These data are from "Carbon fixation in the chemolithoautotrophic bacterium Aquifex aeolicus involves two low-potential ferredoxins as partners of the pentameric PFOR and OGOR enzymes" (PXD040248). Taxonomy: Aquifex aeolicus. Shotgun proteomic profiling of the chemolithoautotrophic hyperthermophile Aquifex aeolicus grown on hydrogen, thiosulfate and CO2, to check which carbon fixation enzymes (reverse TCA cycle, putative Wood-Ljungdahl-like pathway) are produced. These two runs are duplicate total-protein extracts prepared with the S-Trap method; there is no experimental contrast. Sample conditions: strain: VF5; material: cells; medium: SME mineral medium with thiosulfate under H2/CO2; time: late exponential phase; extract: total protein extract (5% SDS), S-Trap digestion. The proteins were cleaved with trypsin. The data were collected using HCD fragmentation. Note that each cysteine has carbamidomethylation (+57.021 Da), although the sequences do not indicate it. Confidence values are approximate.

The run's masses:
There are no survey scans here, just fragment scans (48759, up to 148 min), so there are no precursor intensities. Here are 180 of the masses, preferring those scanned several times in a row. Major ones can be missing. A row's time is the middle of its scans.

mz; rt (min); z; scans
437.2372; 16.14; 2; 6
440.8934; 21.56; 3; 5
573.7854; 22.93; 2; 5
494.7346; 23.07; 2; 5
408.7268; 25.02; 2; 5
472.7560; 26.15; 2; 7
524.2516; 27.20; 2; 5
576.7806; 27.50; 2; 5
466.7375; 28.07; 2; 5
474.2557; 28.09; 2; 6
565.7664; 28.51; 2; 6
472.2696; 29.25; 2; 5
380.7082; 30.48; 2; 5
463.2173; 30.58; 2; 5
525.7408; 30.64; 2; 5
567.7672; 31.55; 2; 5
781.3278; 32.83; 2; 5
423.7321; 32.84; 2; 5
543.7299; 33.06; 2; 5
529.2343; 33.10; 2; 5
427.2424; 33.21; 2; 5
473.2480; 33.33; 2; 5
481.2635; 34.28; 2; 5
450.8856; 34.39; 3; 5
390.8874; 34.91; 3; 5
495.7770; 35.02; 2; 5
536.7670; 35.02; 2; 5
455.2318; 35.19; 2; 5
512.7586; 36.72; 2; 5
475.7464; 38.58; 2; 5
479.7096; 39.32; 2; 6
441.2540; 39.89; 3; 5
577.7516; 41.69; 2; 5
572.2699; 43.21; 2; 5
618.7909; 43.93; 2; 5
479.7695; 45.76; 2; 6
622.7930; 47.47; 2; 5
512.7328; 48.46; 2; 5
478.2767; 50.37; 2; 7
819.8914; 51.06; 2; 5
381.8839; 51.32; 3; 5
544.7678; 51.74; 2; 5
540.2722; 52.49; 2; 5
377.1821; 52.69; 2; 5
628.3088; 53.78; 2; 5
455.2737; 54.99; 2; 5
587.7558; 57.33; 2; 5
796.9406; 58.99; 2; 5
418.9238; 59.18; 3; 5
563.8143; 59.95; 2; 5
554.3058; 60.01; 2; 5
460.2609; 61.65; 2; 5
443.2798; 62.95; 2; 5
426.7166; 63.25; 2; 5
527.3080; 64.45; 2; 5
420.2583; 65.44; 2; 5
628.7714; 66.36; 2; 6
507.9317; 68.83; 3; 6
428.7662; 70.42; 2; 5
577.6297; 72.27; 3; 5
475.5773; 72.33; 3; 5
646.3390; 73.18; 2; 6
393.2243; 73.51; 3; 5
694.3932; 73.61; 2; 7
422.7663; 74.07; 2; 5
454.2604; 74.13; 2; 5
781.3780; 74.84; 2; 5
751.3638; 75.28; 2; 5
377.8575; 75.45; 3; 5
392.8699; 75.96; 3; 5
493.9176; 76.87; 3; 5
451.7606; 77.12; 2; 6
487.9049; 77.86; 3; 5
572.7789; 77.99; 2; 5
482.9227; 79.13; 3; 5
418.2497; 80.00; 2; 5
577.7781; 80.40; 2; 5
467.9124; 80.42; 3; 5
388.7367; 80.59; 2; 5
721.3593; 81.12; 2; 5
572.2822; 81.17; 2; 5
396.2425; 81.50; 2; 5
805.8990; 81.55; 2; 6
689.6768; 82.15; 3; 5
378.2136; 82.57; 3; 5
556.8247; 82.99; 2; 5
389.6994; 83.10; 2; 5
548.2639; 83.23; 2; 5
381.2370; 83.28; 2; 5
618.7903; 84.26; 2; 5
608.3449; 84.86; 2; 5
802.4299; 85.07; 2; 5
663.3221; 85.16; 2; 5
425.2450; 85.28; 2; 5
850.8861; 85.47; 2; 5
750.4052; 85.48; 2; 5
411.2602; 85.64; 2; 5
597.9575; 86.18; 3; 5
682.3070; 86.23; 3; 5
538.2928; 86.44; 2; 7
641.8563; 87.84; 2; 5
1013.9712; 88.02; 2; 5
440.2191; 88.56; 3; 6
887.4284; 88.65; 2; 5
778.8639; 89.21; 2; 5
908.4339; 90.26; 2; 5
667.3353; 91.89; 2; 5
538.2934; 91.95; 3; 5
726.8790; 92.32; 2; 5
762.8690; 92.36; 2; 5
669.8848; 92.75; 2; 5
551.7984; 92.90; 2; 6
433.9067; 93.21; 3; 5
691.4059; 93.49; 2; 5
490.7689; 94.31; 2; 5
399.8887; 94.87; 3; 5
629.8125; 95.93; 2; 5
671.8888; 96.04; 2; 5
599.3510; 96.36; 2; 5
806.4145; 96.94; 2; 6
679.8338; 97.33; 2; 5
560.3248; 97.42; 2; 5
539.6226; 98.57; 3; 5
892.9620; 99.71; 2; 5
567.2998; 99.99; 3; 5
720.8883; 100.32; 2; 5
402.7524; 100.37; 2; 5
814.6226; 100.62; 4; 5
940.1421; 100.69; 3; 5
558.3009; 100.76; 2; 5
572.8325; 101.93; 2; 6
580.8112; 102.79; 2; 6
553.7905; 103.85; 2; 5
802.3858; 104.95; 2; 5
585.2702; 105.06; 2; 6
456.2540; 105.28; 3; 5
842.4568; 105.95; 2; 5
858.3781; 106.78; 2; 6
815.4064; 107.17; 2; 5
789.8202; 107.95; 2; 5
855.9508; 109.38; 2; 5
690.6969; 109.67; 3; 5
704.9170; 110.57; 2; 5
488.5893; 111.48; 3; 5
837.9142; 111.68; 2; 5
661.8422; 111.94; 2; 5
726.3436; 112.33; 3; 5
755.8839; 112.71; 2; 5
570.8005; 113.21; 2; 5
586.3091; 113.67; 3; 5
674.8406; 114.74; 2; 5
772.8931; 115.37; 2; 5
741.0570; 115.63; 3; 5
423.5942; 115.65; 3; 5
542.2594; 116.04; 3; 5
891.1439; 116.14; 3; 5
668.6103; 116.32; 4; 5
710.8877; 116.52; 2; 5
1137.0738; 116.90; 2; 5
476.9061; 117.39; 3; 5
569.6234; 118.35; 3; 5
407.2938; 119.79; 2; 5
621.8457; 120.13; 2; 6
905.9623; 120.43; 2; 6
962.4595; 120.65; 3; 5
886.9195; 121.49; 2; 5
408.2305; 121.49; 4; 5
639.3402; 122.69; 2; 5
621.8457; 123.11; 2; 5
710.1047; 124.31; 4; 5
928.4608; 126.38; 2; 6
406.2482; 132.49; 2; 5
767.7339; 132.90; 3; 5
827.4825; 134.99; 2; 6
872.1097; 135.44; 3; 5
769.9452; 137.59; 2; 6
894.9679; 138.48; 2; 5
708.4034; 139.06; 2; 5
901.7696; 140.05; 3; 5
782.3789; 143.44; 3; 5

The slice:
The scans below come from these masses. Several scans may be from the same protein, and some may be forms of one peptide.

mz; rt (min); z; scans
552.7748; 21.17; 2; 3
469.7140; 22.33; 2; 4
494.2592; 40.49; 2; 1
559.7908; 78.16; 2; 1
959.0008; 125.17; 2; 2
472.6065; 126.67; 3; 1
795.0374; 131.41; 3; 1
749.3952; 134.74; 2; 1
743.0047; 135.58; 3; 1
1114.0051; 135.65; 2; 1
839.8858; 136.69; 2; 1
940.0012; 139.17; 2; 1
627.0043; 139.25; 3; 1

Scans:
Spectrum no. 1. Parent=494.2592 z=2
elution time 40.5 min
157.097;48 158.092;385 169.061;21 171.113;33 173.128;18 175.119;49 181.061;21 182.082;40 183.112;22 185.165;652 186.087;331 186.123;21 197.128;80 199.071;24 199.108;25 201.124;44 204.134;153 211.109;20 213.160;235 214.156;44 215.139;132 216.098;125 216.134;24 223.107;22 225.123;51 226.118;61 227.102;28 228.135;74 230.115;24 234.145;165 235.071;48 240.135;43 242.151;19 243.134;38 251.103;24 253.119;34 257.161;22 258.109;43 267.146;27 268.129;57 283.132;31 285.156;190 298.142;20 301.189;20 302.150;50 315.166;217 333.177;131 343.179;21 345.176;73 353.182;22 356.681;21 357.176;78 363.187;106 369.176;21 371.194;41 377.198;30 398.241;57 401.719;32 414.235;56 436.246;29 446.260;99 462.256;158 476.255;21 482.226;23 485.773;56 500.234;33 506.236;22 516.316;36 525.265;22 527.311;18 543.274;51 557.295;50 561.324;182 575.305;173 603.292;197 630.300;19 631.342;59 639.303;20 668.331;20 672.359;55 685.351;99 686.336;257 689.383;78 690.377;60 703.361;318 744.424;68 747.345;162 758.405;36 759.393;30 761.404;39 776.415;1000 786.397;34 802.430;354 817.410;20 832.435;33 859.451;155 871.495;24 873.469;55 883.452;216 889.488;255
Proposed peptide: NAVQEIEGK, secure, 99%
From: Cation efflux system (CzcB-like) (czcB3, O66769)
Fragment matches: a2+ at 158.092, b2-NH3+ at 169.061, b2+ at 186.087, y2-H2O+ at 186.123, y2+ at 204.134, a3+ at 257.161, b3-H2O+ at 267.146, b3-NH3+ at 268.129, b3+ at 285.156, y3-H2O+ at 315.166, y3+ at 333.177, y6-H2O++ at 343.179, int(QEI-H2O) at 353.182, int(VQE) at 357.176, int(QEI) at 371.194, y7++ at 401.719, y4+ at 446.260, int(QEIE) at 500.234, y5-H2O+ at 557.295, y5+ at 575.305, y6-H2O+ at 685.351, y6-NH3+ at 686.336, y6+ at 703.361, y7+ at 802.430, y8+ at 873.469
Another precursor seems to contribute: VLSQVVESK (2+), giving b2+ at 213.160, y2+ at 234.145, y3+ at 363.187, y4+ at 462.256, y5+ at 561.324, y6+ at 689.383, y7+ at 776.415

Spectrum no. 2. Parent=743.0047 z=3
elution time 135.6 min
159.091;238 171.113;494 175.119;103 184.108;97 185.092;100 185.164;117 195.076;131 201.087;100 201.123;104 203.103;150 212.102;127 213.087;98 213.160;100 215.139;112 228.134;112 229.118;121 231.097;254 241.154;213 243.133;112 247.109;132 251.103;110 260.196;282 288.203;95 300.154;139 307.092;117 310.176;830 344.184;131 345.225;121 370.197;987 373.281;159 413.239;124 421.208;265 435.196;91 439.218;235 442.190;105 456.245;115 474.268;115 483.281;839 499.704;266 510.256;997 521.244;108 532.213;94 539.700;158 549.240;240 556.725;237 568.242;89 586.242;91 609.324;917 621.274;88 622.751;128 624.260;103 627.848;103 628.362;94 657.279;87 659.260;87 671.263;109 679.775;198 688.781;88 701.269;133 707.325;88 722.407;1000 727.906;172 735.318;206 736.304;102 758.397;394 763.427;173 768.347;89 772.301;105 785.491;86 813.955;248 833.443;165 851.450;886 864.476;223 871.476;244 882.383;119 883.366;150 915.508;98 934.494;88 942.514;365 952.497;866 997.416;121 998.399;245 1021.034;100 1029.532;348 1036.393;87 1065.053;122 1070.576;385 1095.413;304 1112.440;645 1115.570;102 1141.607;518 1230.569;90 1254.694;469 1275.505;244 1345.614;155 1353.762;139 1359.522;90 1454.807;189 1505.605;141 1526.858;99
Proposed peptide: NPEAHWFDDYTELVAEYK, secure, 99%
From: Putative L-lysine 2,3-aminomutase aq_1632 (aq_1632, O67554)
Fragment matches: W immonium at 159.091, int(VA) at 171.113, a2+ at 184.108, int(LV-CO) at 185.164, b2-NH3+ at 195.076, int(EA) at 201.087, int(TE-CO) at 203.103, b2+ at 212.102, int(TE-H2O) at 213.087, int(LV) at 213.160, int(EL-CO) at 215.139, int(TE) at 231.097, int(EL) at 243.133, int(VAE) at 300.154, y2+ at 310.176, int(ELVA) at 413.239, y3-H2O+ at 421.208, int(PEAH) at 435.196, y3+ at 439.218, y4+ at 510.256, a5+ at 521.244, b5-NH3+ at 532.213, b5+ at 549.240, b9++ at 556.725, int(HWFD) at 586.242, y5+ at 609.324, int(PEAHW) at 621.274, b11-H2O++ at 679.775, b11++ at 688.781, a6+ at 707.325, y6+ at 722.407, b6+ at 735.318, int(PEAHWF) at 768.347, y7-H2O+ at 833.443, y7+ at 851.450, b7+ at 882.383, y8-H2O+ at 934.494, y8+ at 952.497, b8+ at 997.416, b9-NH3+ at 1095.413, b9+ at 1112.440, y9+ at 1115.570, b10+ at 1275.505, y11+ at 1345.614, b11-NH3+ at 1359.522, b12+ at 1505.605

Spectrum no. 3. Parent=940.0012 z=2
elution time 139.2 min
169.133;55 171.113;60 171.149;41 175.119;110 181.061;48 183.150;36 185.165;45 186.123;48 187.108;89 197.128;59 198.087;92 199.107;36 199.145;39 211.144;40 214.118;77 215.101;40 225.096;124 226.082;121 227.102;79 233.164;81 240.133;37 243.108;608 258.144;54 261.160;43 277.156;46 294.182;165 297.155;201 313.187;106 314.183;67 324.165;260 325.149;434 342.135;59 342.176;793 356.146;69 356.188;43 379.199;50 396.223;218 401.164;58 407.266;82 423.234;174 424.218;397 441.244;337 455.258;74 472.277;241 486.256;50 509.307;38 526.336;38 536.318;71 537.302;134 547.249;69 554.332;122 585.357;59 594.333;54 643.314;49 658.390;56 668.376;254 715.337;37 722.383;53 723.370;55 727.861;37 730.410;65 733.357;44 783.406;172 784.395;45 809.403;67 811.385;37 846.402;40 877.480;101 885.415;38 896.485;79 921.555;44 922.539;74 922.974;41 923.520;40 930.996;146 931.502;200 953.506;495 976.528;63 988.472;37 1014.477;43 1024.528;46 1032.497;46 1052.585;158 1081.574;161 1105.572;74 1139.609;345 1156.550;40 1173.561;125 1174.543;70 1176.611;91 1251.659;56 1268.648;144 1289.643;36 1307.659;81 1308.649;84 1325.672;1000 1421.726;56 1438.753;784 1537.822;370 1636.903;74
Proposed peptide: QNVVLGESVGLDNFLFK, secure, 99%
From: Cation efflux system (CzcB-like) (czcB3, O66769)
Fragment matches: int(LG) at 171.113, int(VV-CO) at 171.149, int(NV-CO) at 186.123, int(SV) at 187.108, int(VV) at 199.145, int(NV) at 214.118, b2-H2O+ at 225.096, b2-NH3+ at 226.082, int(FL-CO) at 233.164, b2+ at 243.108, int(FL) at 261.160, y2-NH3+ at 277.156, y2+ at 294.182, int(NVV) at 313.187, a3+ at 314.183, b3-H2O+ at 324.165, b3-NH3+ at 325.149, b3+ at 342.176, y3+ at 407.266, b4-H2O+ at 423.234, b4-NH3+ at 424.218, b4+ at 441.244, a5+ at 526.336, b5-H2O+ at 536.318, b5-NH3+ at 537.302, b5+ at 554.332, b6-NH3+ at 594.333, y5+ at 668.376, b7-H2O+ at 722.383, b7-NH3+ at 723.370, y6+ at 783.406, b8-H2O+ at 809.403, y7+ at 896.485, precursor-H2O++ at 930.996, precursor-NH3++ at 931.502, y8+ at 953.506, y9+ at 1052.585, y10+ at 1139.609, y11+ at 1268.648, b13-H2O+ at 1307.659, b13-NH3+ at 1308.649, b13+ at 1325.672, y13-NH3+ at 1421.726, y13+ at 1438.753, y14+ at 1537.822, y15+ at 1636.903

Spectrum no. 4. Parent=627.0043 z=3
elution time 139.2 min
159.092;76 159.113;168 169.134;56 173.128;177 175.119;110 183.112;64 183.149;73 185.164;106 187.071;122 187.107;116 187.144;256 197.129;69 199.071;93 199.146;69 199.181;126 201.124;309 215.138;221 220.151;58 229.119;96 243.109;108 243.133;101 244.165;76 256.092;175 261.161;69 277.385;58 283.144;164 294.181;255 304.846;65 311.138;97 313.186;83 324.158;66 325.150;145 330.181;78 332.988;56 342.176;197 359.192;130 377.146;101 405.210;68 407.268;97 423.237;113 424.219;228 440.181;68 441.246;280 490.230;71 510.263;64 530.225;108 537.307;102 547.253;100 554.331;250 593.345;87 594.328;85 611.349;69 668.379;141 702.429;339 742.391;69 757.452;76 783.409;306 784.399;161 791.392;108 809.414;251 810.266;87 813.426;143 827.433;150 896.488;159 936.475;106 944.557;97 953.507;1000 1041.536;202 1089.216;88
The same neutral mass as scan 3, at another charge and at about the same time. The peaks in common include that scan's b4+, b5+, y2+, y3+, y5+, y6+, y7+ and y8+.
Proposed peptide: QNVVLGESVGLDNFLFK, secure, 99%
From: Cation efflux system (CzcB-like) (czcB3, O66769)
Fragment matches: int(SV-CO) at 159.113, int(GE) at 187.071, int(SV) at 187.107, int(VV) at 199.146, int(LD-CO) at 201.124, int(LD) at 229.119, b2+ at 243.109, int(FL) at 261.161, y2+ at 294.181, int(NVV) at 313.186, b3-NH3+ at 325.150, b3+ at 342.176, int(DNF) at 377.146, y3+ at 407.268, b4-H2O+ at 423.237, b4-NH3+ at 424.219, b4+ at 441.246, int(LDNF) at 490.230, b5-NH3+ at 537.307, b5+ at 554.331, b6-H2O+ at 593.345, b6-NH3+ at 594.328, b6+ at 611.349, y5+ at 668.379, y6+ at 783.409, b8-H2O+ at 809.414, b8+ at 827.433, y7+ at 896.488, y8-NH3+ at 936.475, y8+ at 953.507

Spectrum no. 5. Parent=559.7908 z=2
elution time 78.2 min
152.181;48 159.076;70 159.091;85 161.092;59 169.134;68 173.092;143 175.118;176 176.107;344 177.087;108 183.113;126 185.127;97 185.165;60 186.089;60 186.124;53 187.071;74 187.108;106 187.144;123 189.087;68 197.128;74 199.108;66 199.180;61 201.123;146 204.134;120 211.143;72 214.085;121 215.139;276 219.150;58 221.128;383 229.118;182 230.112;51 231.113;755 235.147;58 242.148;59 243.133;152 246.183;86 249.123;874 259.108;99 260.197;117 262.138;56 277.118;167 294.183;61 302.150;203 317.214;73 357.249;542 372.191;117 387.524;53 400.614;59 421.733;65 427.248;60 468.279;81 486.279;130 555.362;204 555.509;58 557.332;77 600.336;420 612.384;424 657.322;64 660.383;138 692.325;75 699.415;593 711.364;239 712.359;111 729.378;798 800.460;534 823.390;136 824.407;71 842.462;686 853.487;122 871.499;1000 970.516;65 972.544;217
Proposed peptide: EFLENEPLK, secure, 99%
From: AAA+ ATPase domain-containing protein (aq_1526, O67486)
Fragment matches: a2+ at 249.123, b2-H2O+ at 259.108, y2+ at 260.197, b2+ at 277.118, y3+ at 357.249, b3-H2O+ at 372.191, y7++ at 421.733, y4-H2O+ at 468.279, y5+ at 600.336, y6-H2O+ at 711.364, y6+ at 729.378, y7+ at 842.462

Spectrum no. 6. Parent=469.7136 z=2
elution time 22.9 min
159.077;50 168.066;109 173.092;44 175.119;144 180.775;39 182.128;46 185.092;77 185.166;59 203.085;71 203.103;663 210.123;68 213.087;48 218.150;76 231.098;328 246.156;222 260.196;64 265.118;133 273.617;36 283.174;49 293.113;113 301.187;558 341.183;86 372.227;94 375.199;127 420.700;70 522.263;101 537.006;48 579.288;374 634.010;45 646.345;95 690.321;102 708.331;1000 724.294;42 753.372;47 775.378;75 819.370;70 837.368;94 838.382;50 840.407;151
Proposed peptide: TEEGFEAR, secure, 99%
From: Cation efflux system (CzcB-like) (czcB3, O66769)
Fragment matches: y1+ at 175.119, a2+ at 203.103, b2-H2O+ at 213.087, b2+ at 231.098, y2+ at 246.156, y3+ at 375.199, y4+ at 522.263, y5+ at 579.288, y6-H2O+ at 690.321, y6+ at 708.331, y7-H2O+ at 819.370, y7+ at 837.368

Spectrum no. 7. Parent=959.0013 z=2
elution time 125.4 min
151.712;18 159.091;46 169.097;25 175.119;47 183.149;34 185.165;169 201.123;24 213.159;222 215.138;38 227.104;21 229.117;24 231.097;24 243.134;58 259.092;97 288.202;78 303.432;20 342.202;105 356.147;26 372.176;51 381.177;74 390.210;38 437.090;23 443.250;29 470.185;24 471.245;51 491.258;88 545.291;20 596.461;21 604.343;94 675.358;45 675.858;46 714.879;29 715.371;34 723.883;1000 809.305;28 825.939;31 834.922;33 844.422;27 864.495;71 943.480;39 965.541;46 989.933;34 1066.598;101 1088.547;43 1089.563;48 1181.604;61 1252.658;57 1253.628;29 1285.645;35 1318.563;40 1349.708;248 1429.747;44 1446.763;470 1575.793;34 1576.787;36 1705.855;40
Proposed peptide: VLEEPPADTTFILTTNR, secure, 99%
From: AAA+ ATPase domain-containing protein (aq_1526, O67486)
Fragment matches: int(PA) at 169.097, y1+ at 175.119, a2+ at 185.165, b2+ at 213.159, int(LT) at 215.138, int(EP) at 227.104, int(EE-CO) at 231.097, int(LE) at 243.134, int(EE) at 259.092, b3+ at 342.202, int(EEP) at 356.147, int(LEE) at 372.176, int(PPAD) at 381.177, y3+ at 390.210, a4+ at 443.250, b4+ at 471.245, y4+ at 491.258, y5+ at 604.343, y12++ at 675.358, y12++ M+1 at 675.858, y13-H2O++ at 714.879, y13-NH3++ at 715.371, y13++ at 723.883, y15-NH3++ at 844.422, y7+ at 864.495, y8+ at 965.541, y9+ at 1066.598, y10+ at 1181.604, y11+ at 1252.658, y12+ at 1349.708, y13-NH3+ at 1429.747, y13+ at 1446.763, y14+ at 1575.793, y14+ M+1 at 1576.787

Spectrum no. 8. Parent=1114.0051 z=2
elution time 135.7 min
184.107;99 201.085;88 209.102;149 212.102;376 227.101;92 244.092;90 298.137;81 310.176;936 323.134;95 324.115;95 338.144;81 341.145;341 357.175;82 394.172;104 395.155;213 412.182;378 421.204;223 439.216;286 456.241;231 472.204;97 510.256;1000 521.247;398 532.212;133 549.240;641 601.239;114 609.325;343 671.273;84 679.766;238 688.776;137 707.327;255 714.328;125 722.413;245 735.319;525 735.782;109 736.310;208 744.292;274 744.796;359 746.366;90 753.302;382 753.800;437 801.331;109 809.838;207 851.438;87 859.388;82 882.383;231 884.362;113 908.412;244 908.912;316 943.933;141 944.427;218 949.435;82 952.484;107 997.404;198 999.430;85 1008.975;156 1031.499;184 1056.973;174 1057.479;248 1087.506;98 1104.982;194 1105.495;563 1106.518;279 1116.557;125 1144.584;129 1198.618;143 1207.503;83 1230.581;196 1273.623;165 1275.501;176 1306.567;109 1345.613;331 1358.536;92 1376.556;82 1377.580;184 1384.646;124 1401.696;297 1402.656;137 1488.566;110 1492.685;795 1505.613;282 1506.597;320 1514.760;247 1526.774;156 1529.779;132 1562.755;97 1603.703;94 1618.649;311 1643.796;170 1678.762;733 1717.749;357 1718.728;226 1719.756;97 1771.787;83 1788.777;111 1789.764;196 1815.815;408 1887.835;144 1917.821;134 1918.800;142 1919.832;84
The same neutral mass as scan 2, in a different charge state and at about the same time. Recurring here: that scan's y2+, y3+, y4+, y5+, y6+, y7+, y8+ and y11+.
Proposed peptide: NPEAHWFDDYTELVAEYK, secure, 99%
From: Putative L-lysine 2,3-aminomutase aq_1632 (aq_1632, O67554)
Fragment matches: a2+ at 184.107, int(EA) at 201.085, int(AH) at 209.102, b2+ at 212.102, int(PE) at 227.101, int(PEA) at 298.137, y2+ at 310.176, b3-H2O+ at 323.134, b3-NH3+ at 324.115, int(EAH) at 338.144, b3+ at 341.145, b4-H2O+ at 394.172, b4-NH3+ at 395.155, b4+ at 412.182, y3-H2O+ at 421.204, y3+ at 439.216, y4+ at 510.256, a5+ at 521.247, b5-NH3+ at 532.212, b5+ at 549.240, y5+ at 609.325, b11-H2O++ at 679.766, b11++ at 688.776, a6+ at 707.327, y6+ at 722.413, b6+ at 735.319, b12-H2O++ at 744.292, b12-NH3++ at 744.796, b12++ at 753.302, b12++ M+1 at 753.800, b13-NH3++ at 801.331, b13++ at 809.838, y7+ at 851.438, b14++ at 859.388, b7+ at 882.383, y14++ at 908.412, y14++ M+1 at 908.912, y15++ at 943.933, y15++ M+1 at 944.427, y8+ at 952.484, b8+ at 997.404, y16-H2O++ at 999.430, y17++ at 1056.973, y17++ M+1 at 1057.479, precursor-H2O++ at 1104.982, precursor-NH3++ at 1105.495, y10+ at 1230.581, b10+ at 1275.501, y11+ at 1345.613, b11-H2O+ at 1358.536, b11+ at 1376.556, b12-NH3+ at 1488.566, y12+ at 1492.685, b12+ at 1505.613, b13+ at 1618.649, y13+ at 1678.762, b14+ at 1717.749, b15-NH3+ at 1771.787, b15+ at 1788.777, y14+ at 1815.815, b16+ at 1917.821

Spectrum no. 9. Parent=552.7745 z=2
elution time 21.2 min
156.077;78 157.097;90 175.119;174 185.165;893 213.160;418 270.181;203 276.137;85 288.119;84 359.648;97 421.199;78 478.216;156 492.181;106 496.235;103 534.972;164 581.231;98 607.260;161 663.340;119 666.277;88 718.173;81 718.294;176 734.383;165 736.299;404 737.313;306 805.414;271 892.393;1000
Proposed peptide: LVGVEEGGHAH, secure, 99%
From: Cation efflux system (CzcB-like) (czcB3, O66769)
Fragment matches: y1+ at 156.077, int(VG) at 157.097, a2+ at 185.165, b2+ at 213.160, b3+ at 270.181, y7-H2O++ at 359.648, y4+ at 421.199, y5+ at 478.216, y10++ at 496.235, y6+ at 607.260, y7-H2O+ at 718.294, y7+ at 736.299, y9+ at 892.393

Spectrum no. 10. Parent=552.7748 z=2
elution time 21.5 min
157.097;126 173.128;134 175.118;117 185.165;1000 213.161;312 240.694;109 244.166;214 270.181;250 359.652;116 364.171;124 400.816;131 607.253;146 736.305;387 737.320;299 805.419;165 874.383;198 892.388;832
The same precursor as scan 9 and at about the same time. Shared peaks include that scan's b2+, b3+, y6+, y7+ and y9+.
Proposed peptide: LVGVEEGGHAH, secure, 99%
From: Cation efflux system (CzcB-like) (czcB3, O66769)
Fragment matches: int(VG) at 157.097, a2+ at 185.165, b2+ at 213.161, b3+ at 270.181, y7-H2O++ at 359.652, y3+ at 364.171, y6+ at 607.253, y7+ at 736.305, y9-H2O+ at 874.383, y9+ at 892.388

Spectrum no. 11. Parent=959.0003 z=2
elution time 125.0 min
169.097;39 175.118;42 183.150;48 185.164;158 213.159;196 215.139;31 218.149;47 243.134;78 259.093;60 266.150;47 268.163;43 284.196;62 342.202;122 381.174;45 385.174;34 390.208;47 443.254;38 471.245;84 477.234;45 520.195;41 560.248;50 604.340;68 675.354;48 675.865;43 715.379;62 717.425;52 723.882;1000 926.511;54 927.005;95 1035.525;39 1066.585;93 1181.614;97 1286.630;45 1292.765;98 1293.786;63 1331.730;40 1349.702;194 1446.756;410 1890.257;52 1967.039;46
Same precursor as scan 7 and at about the same time. Recurring here: scan 7's y3+, y5+, y9+, y10+, y12+, y12++, y13+ and y13++.
Proposed peptide: VLEEPPADTTFILTTNR, secure, 99%
From: AAA+ ATPase domain-containing protein (aq_1526, O67486)
Fragment matches: int(PA) at 169.097, y1+ at 175.118, a2+ at 185.164, b2+ at 213.159, int(LT) at 215.139, int(LE) at 243.134, int(EE) at 259.093, int(PPA) at 266.150, b3+ at 342.202, int(PPAD) at 381.174, int(PADT) at 385.174, y3+ at 390.208, b4+ at 471.245, y5+ at 604.340, y12++ at 675.354, y6+ at 717.425, y13++ at 723.882, y9+ at 1066.585, y10+ at 1181.614, y12+ at 1349.702, y13+ at 1446.756

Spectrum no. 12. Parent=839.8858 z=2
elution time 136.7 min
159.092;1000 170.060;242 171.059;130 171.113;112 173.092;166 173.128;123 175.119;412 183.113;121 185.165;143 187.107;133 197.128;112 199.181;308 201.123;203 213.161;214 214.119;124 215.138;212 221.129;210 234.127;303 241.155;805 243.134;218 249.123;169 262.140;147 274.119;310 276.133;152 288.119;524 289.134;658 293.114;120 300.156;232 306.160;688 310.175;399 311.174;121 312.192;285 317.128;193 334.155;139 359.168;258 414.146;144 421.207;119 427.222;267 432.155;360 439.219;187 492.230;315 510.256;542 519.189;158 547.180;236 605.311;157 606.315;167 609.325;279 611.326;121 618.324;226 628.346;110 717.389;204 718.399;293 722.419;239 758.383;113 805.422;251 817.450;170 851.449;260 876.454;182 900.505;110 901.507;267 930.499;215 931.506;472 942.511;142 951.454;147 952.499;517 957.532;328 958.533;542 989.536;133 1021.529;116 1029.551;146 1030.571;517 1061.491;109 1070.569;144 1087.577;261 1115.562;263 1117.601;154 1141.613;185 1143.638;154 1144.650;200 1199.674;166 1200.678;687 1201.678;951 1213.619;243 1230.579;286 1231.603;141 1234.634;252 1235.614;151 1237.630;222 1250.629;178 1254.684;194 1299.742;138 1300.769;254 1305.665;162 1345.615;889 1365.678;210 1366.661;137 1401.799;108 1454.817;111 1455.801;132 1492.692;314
Compared with scan 2, the neutral mass is about 548.24 Da lighter. The peaks in common include that scan's y2+, y3+, y4+, y5+, y7+, y8+, y9+ and y11+. Shifted by that mass: that scan's b7+ to 334.155 (b2+ here).
Proposed peptide: WFDDYTELVAEYK, secure, 99%
From: Putative L-lysine 2,3-aminomutase aq_1632 (aq_1632, O67554)
Fragment matches: W immonium at 159.092, int(VAE) at 300.156, a2+ at 306.160, y2+ at 310.175, b2+ at 334.155, y3-H2O+ at 421.207, y3+ at 439.219, y4+ at 510.256, y5+ at 609.325, y7+ at 851.449, y8+ at 952.499, y9+ at 1115.562, y10+ at 1230.579, y11+ at 1345.615, y12+ at 1492.692

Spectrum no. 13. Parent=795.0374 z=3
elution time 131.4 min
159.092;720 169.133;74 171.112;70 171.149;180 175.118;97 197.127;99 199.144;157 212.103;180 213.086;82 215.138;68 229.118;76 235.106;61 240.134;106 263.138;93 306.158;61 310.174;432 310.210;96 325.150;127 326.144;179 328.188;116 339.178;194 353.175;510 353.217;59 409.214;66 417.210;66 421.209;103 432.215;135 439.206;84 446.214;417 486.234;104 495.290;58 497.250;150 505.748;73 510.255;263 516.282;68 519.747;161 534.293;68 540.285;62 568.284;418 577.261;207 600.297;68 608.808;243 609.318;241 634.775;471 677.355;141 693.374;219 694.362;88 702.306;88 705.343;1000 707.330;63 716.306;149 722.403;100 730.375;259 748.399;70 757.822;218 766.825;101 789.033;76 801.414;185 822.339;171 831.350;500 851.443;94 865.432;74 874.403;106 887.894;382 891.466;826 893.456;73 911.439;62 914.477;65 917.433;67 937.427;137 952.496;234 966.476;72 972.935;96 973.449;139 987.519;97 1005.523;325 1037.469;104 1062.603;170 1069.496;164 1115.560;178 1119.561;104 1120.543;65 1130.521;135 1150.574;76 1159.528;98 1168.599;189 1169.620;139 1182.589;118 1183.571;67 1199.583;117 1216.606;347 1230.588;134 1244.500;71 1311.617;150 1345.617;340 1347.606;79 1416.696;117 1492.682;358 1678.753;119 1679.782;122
Relative to scan 8, the neutral mass is about 156.09 Da heavier. Shared peaks include that scan's y5+, y6+, y7+, y8+, y10+, y11+, y12+ and y13+. Moved by the same mass, divided by the ion's charge: scan 8's b3+ to 497.250 (b4+ here), b4+ to 568.284 (b5+ here), b5+ to 705.343 (b6+ here), b11++ to 766.825 (b12++ here), b12++ to 831.350 (b13++ here).
Proposed peptide: RNPEAHWFDDYTELVAEYK, secure, 99%
From: Putative L-lysine 2,3-aminomutase aq_1632 (aq_1632, O67554)
Fragment matches: W immonium at 159.092, int(VA) at 171.112, int(NP) at 212.103, y2+ at 310.174, b6++ at 353.175, y3-H2O+ at 421.209, b7++ at 446.214, b4+ at 497.250, y4+ at 510.255, b8++ at 519.747, a5+ at 540.285, b5+ at 568.284, b9++ at 577.261, y5+ at 609.318, b10++ at 634.775, b6+ at 705.343, b11++ at 716.306, y6+ at 722.403, b12-H2O++ at 757.822, b12++ at 766.825, precursor-H2O+++ at 789.033, b13-H2O++ at 822.339, b13++ at 831.350, y7+ at 851.443, b7-NH3+ at 874.403, b14++ at 887.894, b15++ at 937.427, y8+ at 952.496, b16++ at 972.935, b17++ at 1037.469, y9+ at 1115.560, y10+ at 1230.588, y11+ at 1345.617, y12+ at 1492.682, y13+ at 1678.753

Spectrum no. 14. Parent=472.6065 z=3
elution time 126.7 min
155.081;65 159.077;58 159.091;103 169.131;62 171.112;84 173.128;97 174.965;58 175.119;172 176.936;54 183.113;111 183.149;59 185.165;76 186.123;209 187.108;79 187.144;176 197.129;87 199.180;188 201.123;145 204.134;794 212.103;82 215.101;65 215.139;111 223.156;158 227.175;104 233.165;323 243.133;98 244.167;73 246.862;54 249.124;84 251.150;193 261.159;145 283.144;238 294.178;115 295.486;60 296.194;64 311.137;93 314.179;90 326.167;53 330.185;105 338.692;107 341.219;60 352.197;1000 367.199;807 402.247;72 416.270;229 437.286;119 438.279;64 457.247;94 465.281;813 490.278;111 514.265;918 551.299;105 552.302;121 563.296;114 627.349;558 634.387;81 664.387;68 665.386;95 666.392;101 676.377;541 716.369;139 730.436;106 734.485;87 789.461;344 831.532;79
Proposed peptide: TLHIPGGLLFYGK, secure, 99%
From: AAA+ ATPase domain-containing protein (aq_1526, O67486)
Fragment matches: int(PG) at 155.081, int(GL) at 171.112, y2-H2O+ at 186.123, y2-NH3+ at 187.108, a2+ at 187.144, b2-H2O+ at 197.129, int(LL-CO) at 199.180, y2+ at 204.134, int(PGG) at 212.103, b2+ at 215.139, int(LH-CO) at 223.156, int(LL) at 227.175, int(LF-CO) at 233.165, y4-NH3++ at 249.124, int(LH) at 251.150, int(LF) at 261.159, int(FY-CO) at 283.144, int(FY) at 311.137, y5++ at 314.179, b7++ at 338.692, int(GGLL) at 341.219, b3+ at 352.197, y3+ at 367.199, a4+ at 437.286, b4+ at 465.281, y4+ at 514.265, y5+ at 627.349, b7+ at 676.377, b8+ at 789.461

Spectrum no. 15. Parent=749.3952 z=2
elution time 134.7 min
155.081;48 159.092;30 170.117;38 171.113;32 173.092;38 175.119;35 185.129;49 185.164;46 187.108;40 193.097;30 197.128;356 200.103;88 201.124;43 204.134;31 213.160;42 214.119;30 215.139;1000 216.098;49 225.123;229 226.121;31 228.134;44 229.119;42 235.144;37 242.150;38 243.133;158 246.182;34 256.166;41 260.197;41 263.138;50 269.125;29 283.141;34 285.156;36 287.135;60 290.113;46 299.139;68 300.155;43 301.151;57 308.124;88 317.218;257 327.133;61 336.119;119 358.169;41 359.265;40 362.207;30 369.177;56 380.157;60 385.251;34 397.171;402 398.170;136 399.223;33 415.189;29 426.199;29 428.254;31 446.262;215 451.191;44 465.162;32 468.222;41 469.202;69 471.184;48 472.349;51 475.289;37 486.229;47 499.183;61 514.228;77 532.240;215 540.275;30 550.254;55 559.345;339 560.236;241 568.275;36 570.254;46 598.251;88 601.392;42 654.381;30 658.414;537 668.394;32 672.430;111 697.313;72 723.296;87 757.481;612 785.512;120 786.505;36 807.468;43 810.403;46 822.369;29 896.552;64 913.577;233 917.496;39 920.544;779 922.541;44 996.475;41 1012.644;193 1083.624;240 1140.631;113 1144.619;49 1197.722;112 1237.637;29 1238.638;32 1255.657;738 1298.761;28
Proposed peptide: ELN(+0.98)GYYVVLEGLK, secure, 99%
From: Cation efflux system (CzcB-like) (czcB3, O66769)
Fragment matches: int(GL) at 171.113, int(VL-CO) at 185.164, int(LN(+0.98)-CO) at 201.124, int(VL) at 213.160, a2+ at 215.139, b2-H2O+ at 225.123, int(LN(+0.98)) at 229.119, int(YV-CO) at 235.144, b2+ at 243.133, y2+ at 260.197, int(YV) at 263.138, int(YY-CO) at 299.139, int(LEG) at 300.155, y3+ at 317.218, int(YY) at 327.133, int(N(+0.98)GY) at 336.119, int(YVV) at 362.207, b4-H2O+ at 397.171, int(VLEG) at 399.223, int(YYV) at 426.199, y4-H2O+ at 428.254, y4+ at 446.262, int(YVVL) at 475.289, int(N(+0.98)GYY) at 499.183, y5+ at 559.345, b5-H2O+ at 560.236, y6+ at 658.414, b6-H2O+ at 723.296, y7+ at 757.481, b7-H2O+ at 822.369, y8+ at 920.544, y10+ at 1140.631, y11-H2O+ at 1237.637, y11-NH3+ at 1238.638, y11+ at 1255.657

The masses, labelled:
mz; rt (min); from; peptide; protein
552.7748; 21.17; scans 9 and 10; LVGVEEGGHAH; czcB3
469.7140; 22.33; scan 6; TEEGFEAR; czcB3
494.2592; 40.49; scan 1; NAVQEIEGK; czcB3
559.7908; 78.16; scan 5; EFLENEPLK; AAA+ ATPase domain-containing protein (O67486)
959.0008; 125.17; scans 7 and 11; VLEEPPADTTFILTTNR; AAA+ ATPase domain-containing protein (O67486)
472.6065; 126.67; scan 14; TLHIPGGLLFYGK; AAA+ ATPase domain-containing protein (O67486)
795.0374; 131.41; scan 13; RNPEAHWFDDYTELVAEYK; aq_1632
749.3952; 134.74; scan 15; ELN(+0.98)GYYVVLEGLK; czcB3
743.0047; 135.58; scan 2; NPEAHWFDDYTELVAEYK; aq_1632
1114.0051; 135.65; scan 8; NPEAHWFDDYTELVAEYK; aq_1632
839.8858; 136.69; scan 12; WFDDYTELVAEYK; aq_1632
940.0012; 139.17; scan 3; QNVVLGESVGLDNFLFK; czcB3
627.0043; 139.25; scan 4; QNVVLGESVGLDNFLFK; czcB3

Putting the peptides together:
- Scans 1, 3, 4, 6, 9, 10 and 15: 5 peptides of Cation efflux system (CzcB-like) (czcB3, O66769). These scans cover residues 185-201, 291-299, 306-313, 320-332 and 349-359 of its 359 residues.
- Scans 2, 8, 12 and 13: 3 peptides of Putative L-lysine 2,3-aminomutase aq_1632 (aq_1632, O67554). These scans cover residues 349-367 of its 374 residues.
- Scans 5, 7, 11 and 14: 3 peptides of AAA+ ATPase domain-containing protein (aq_1526, O67486). These scans cover residues 12-24, 149-165 and 226-234 of its 305 residues.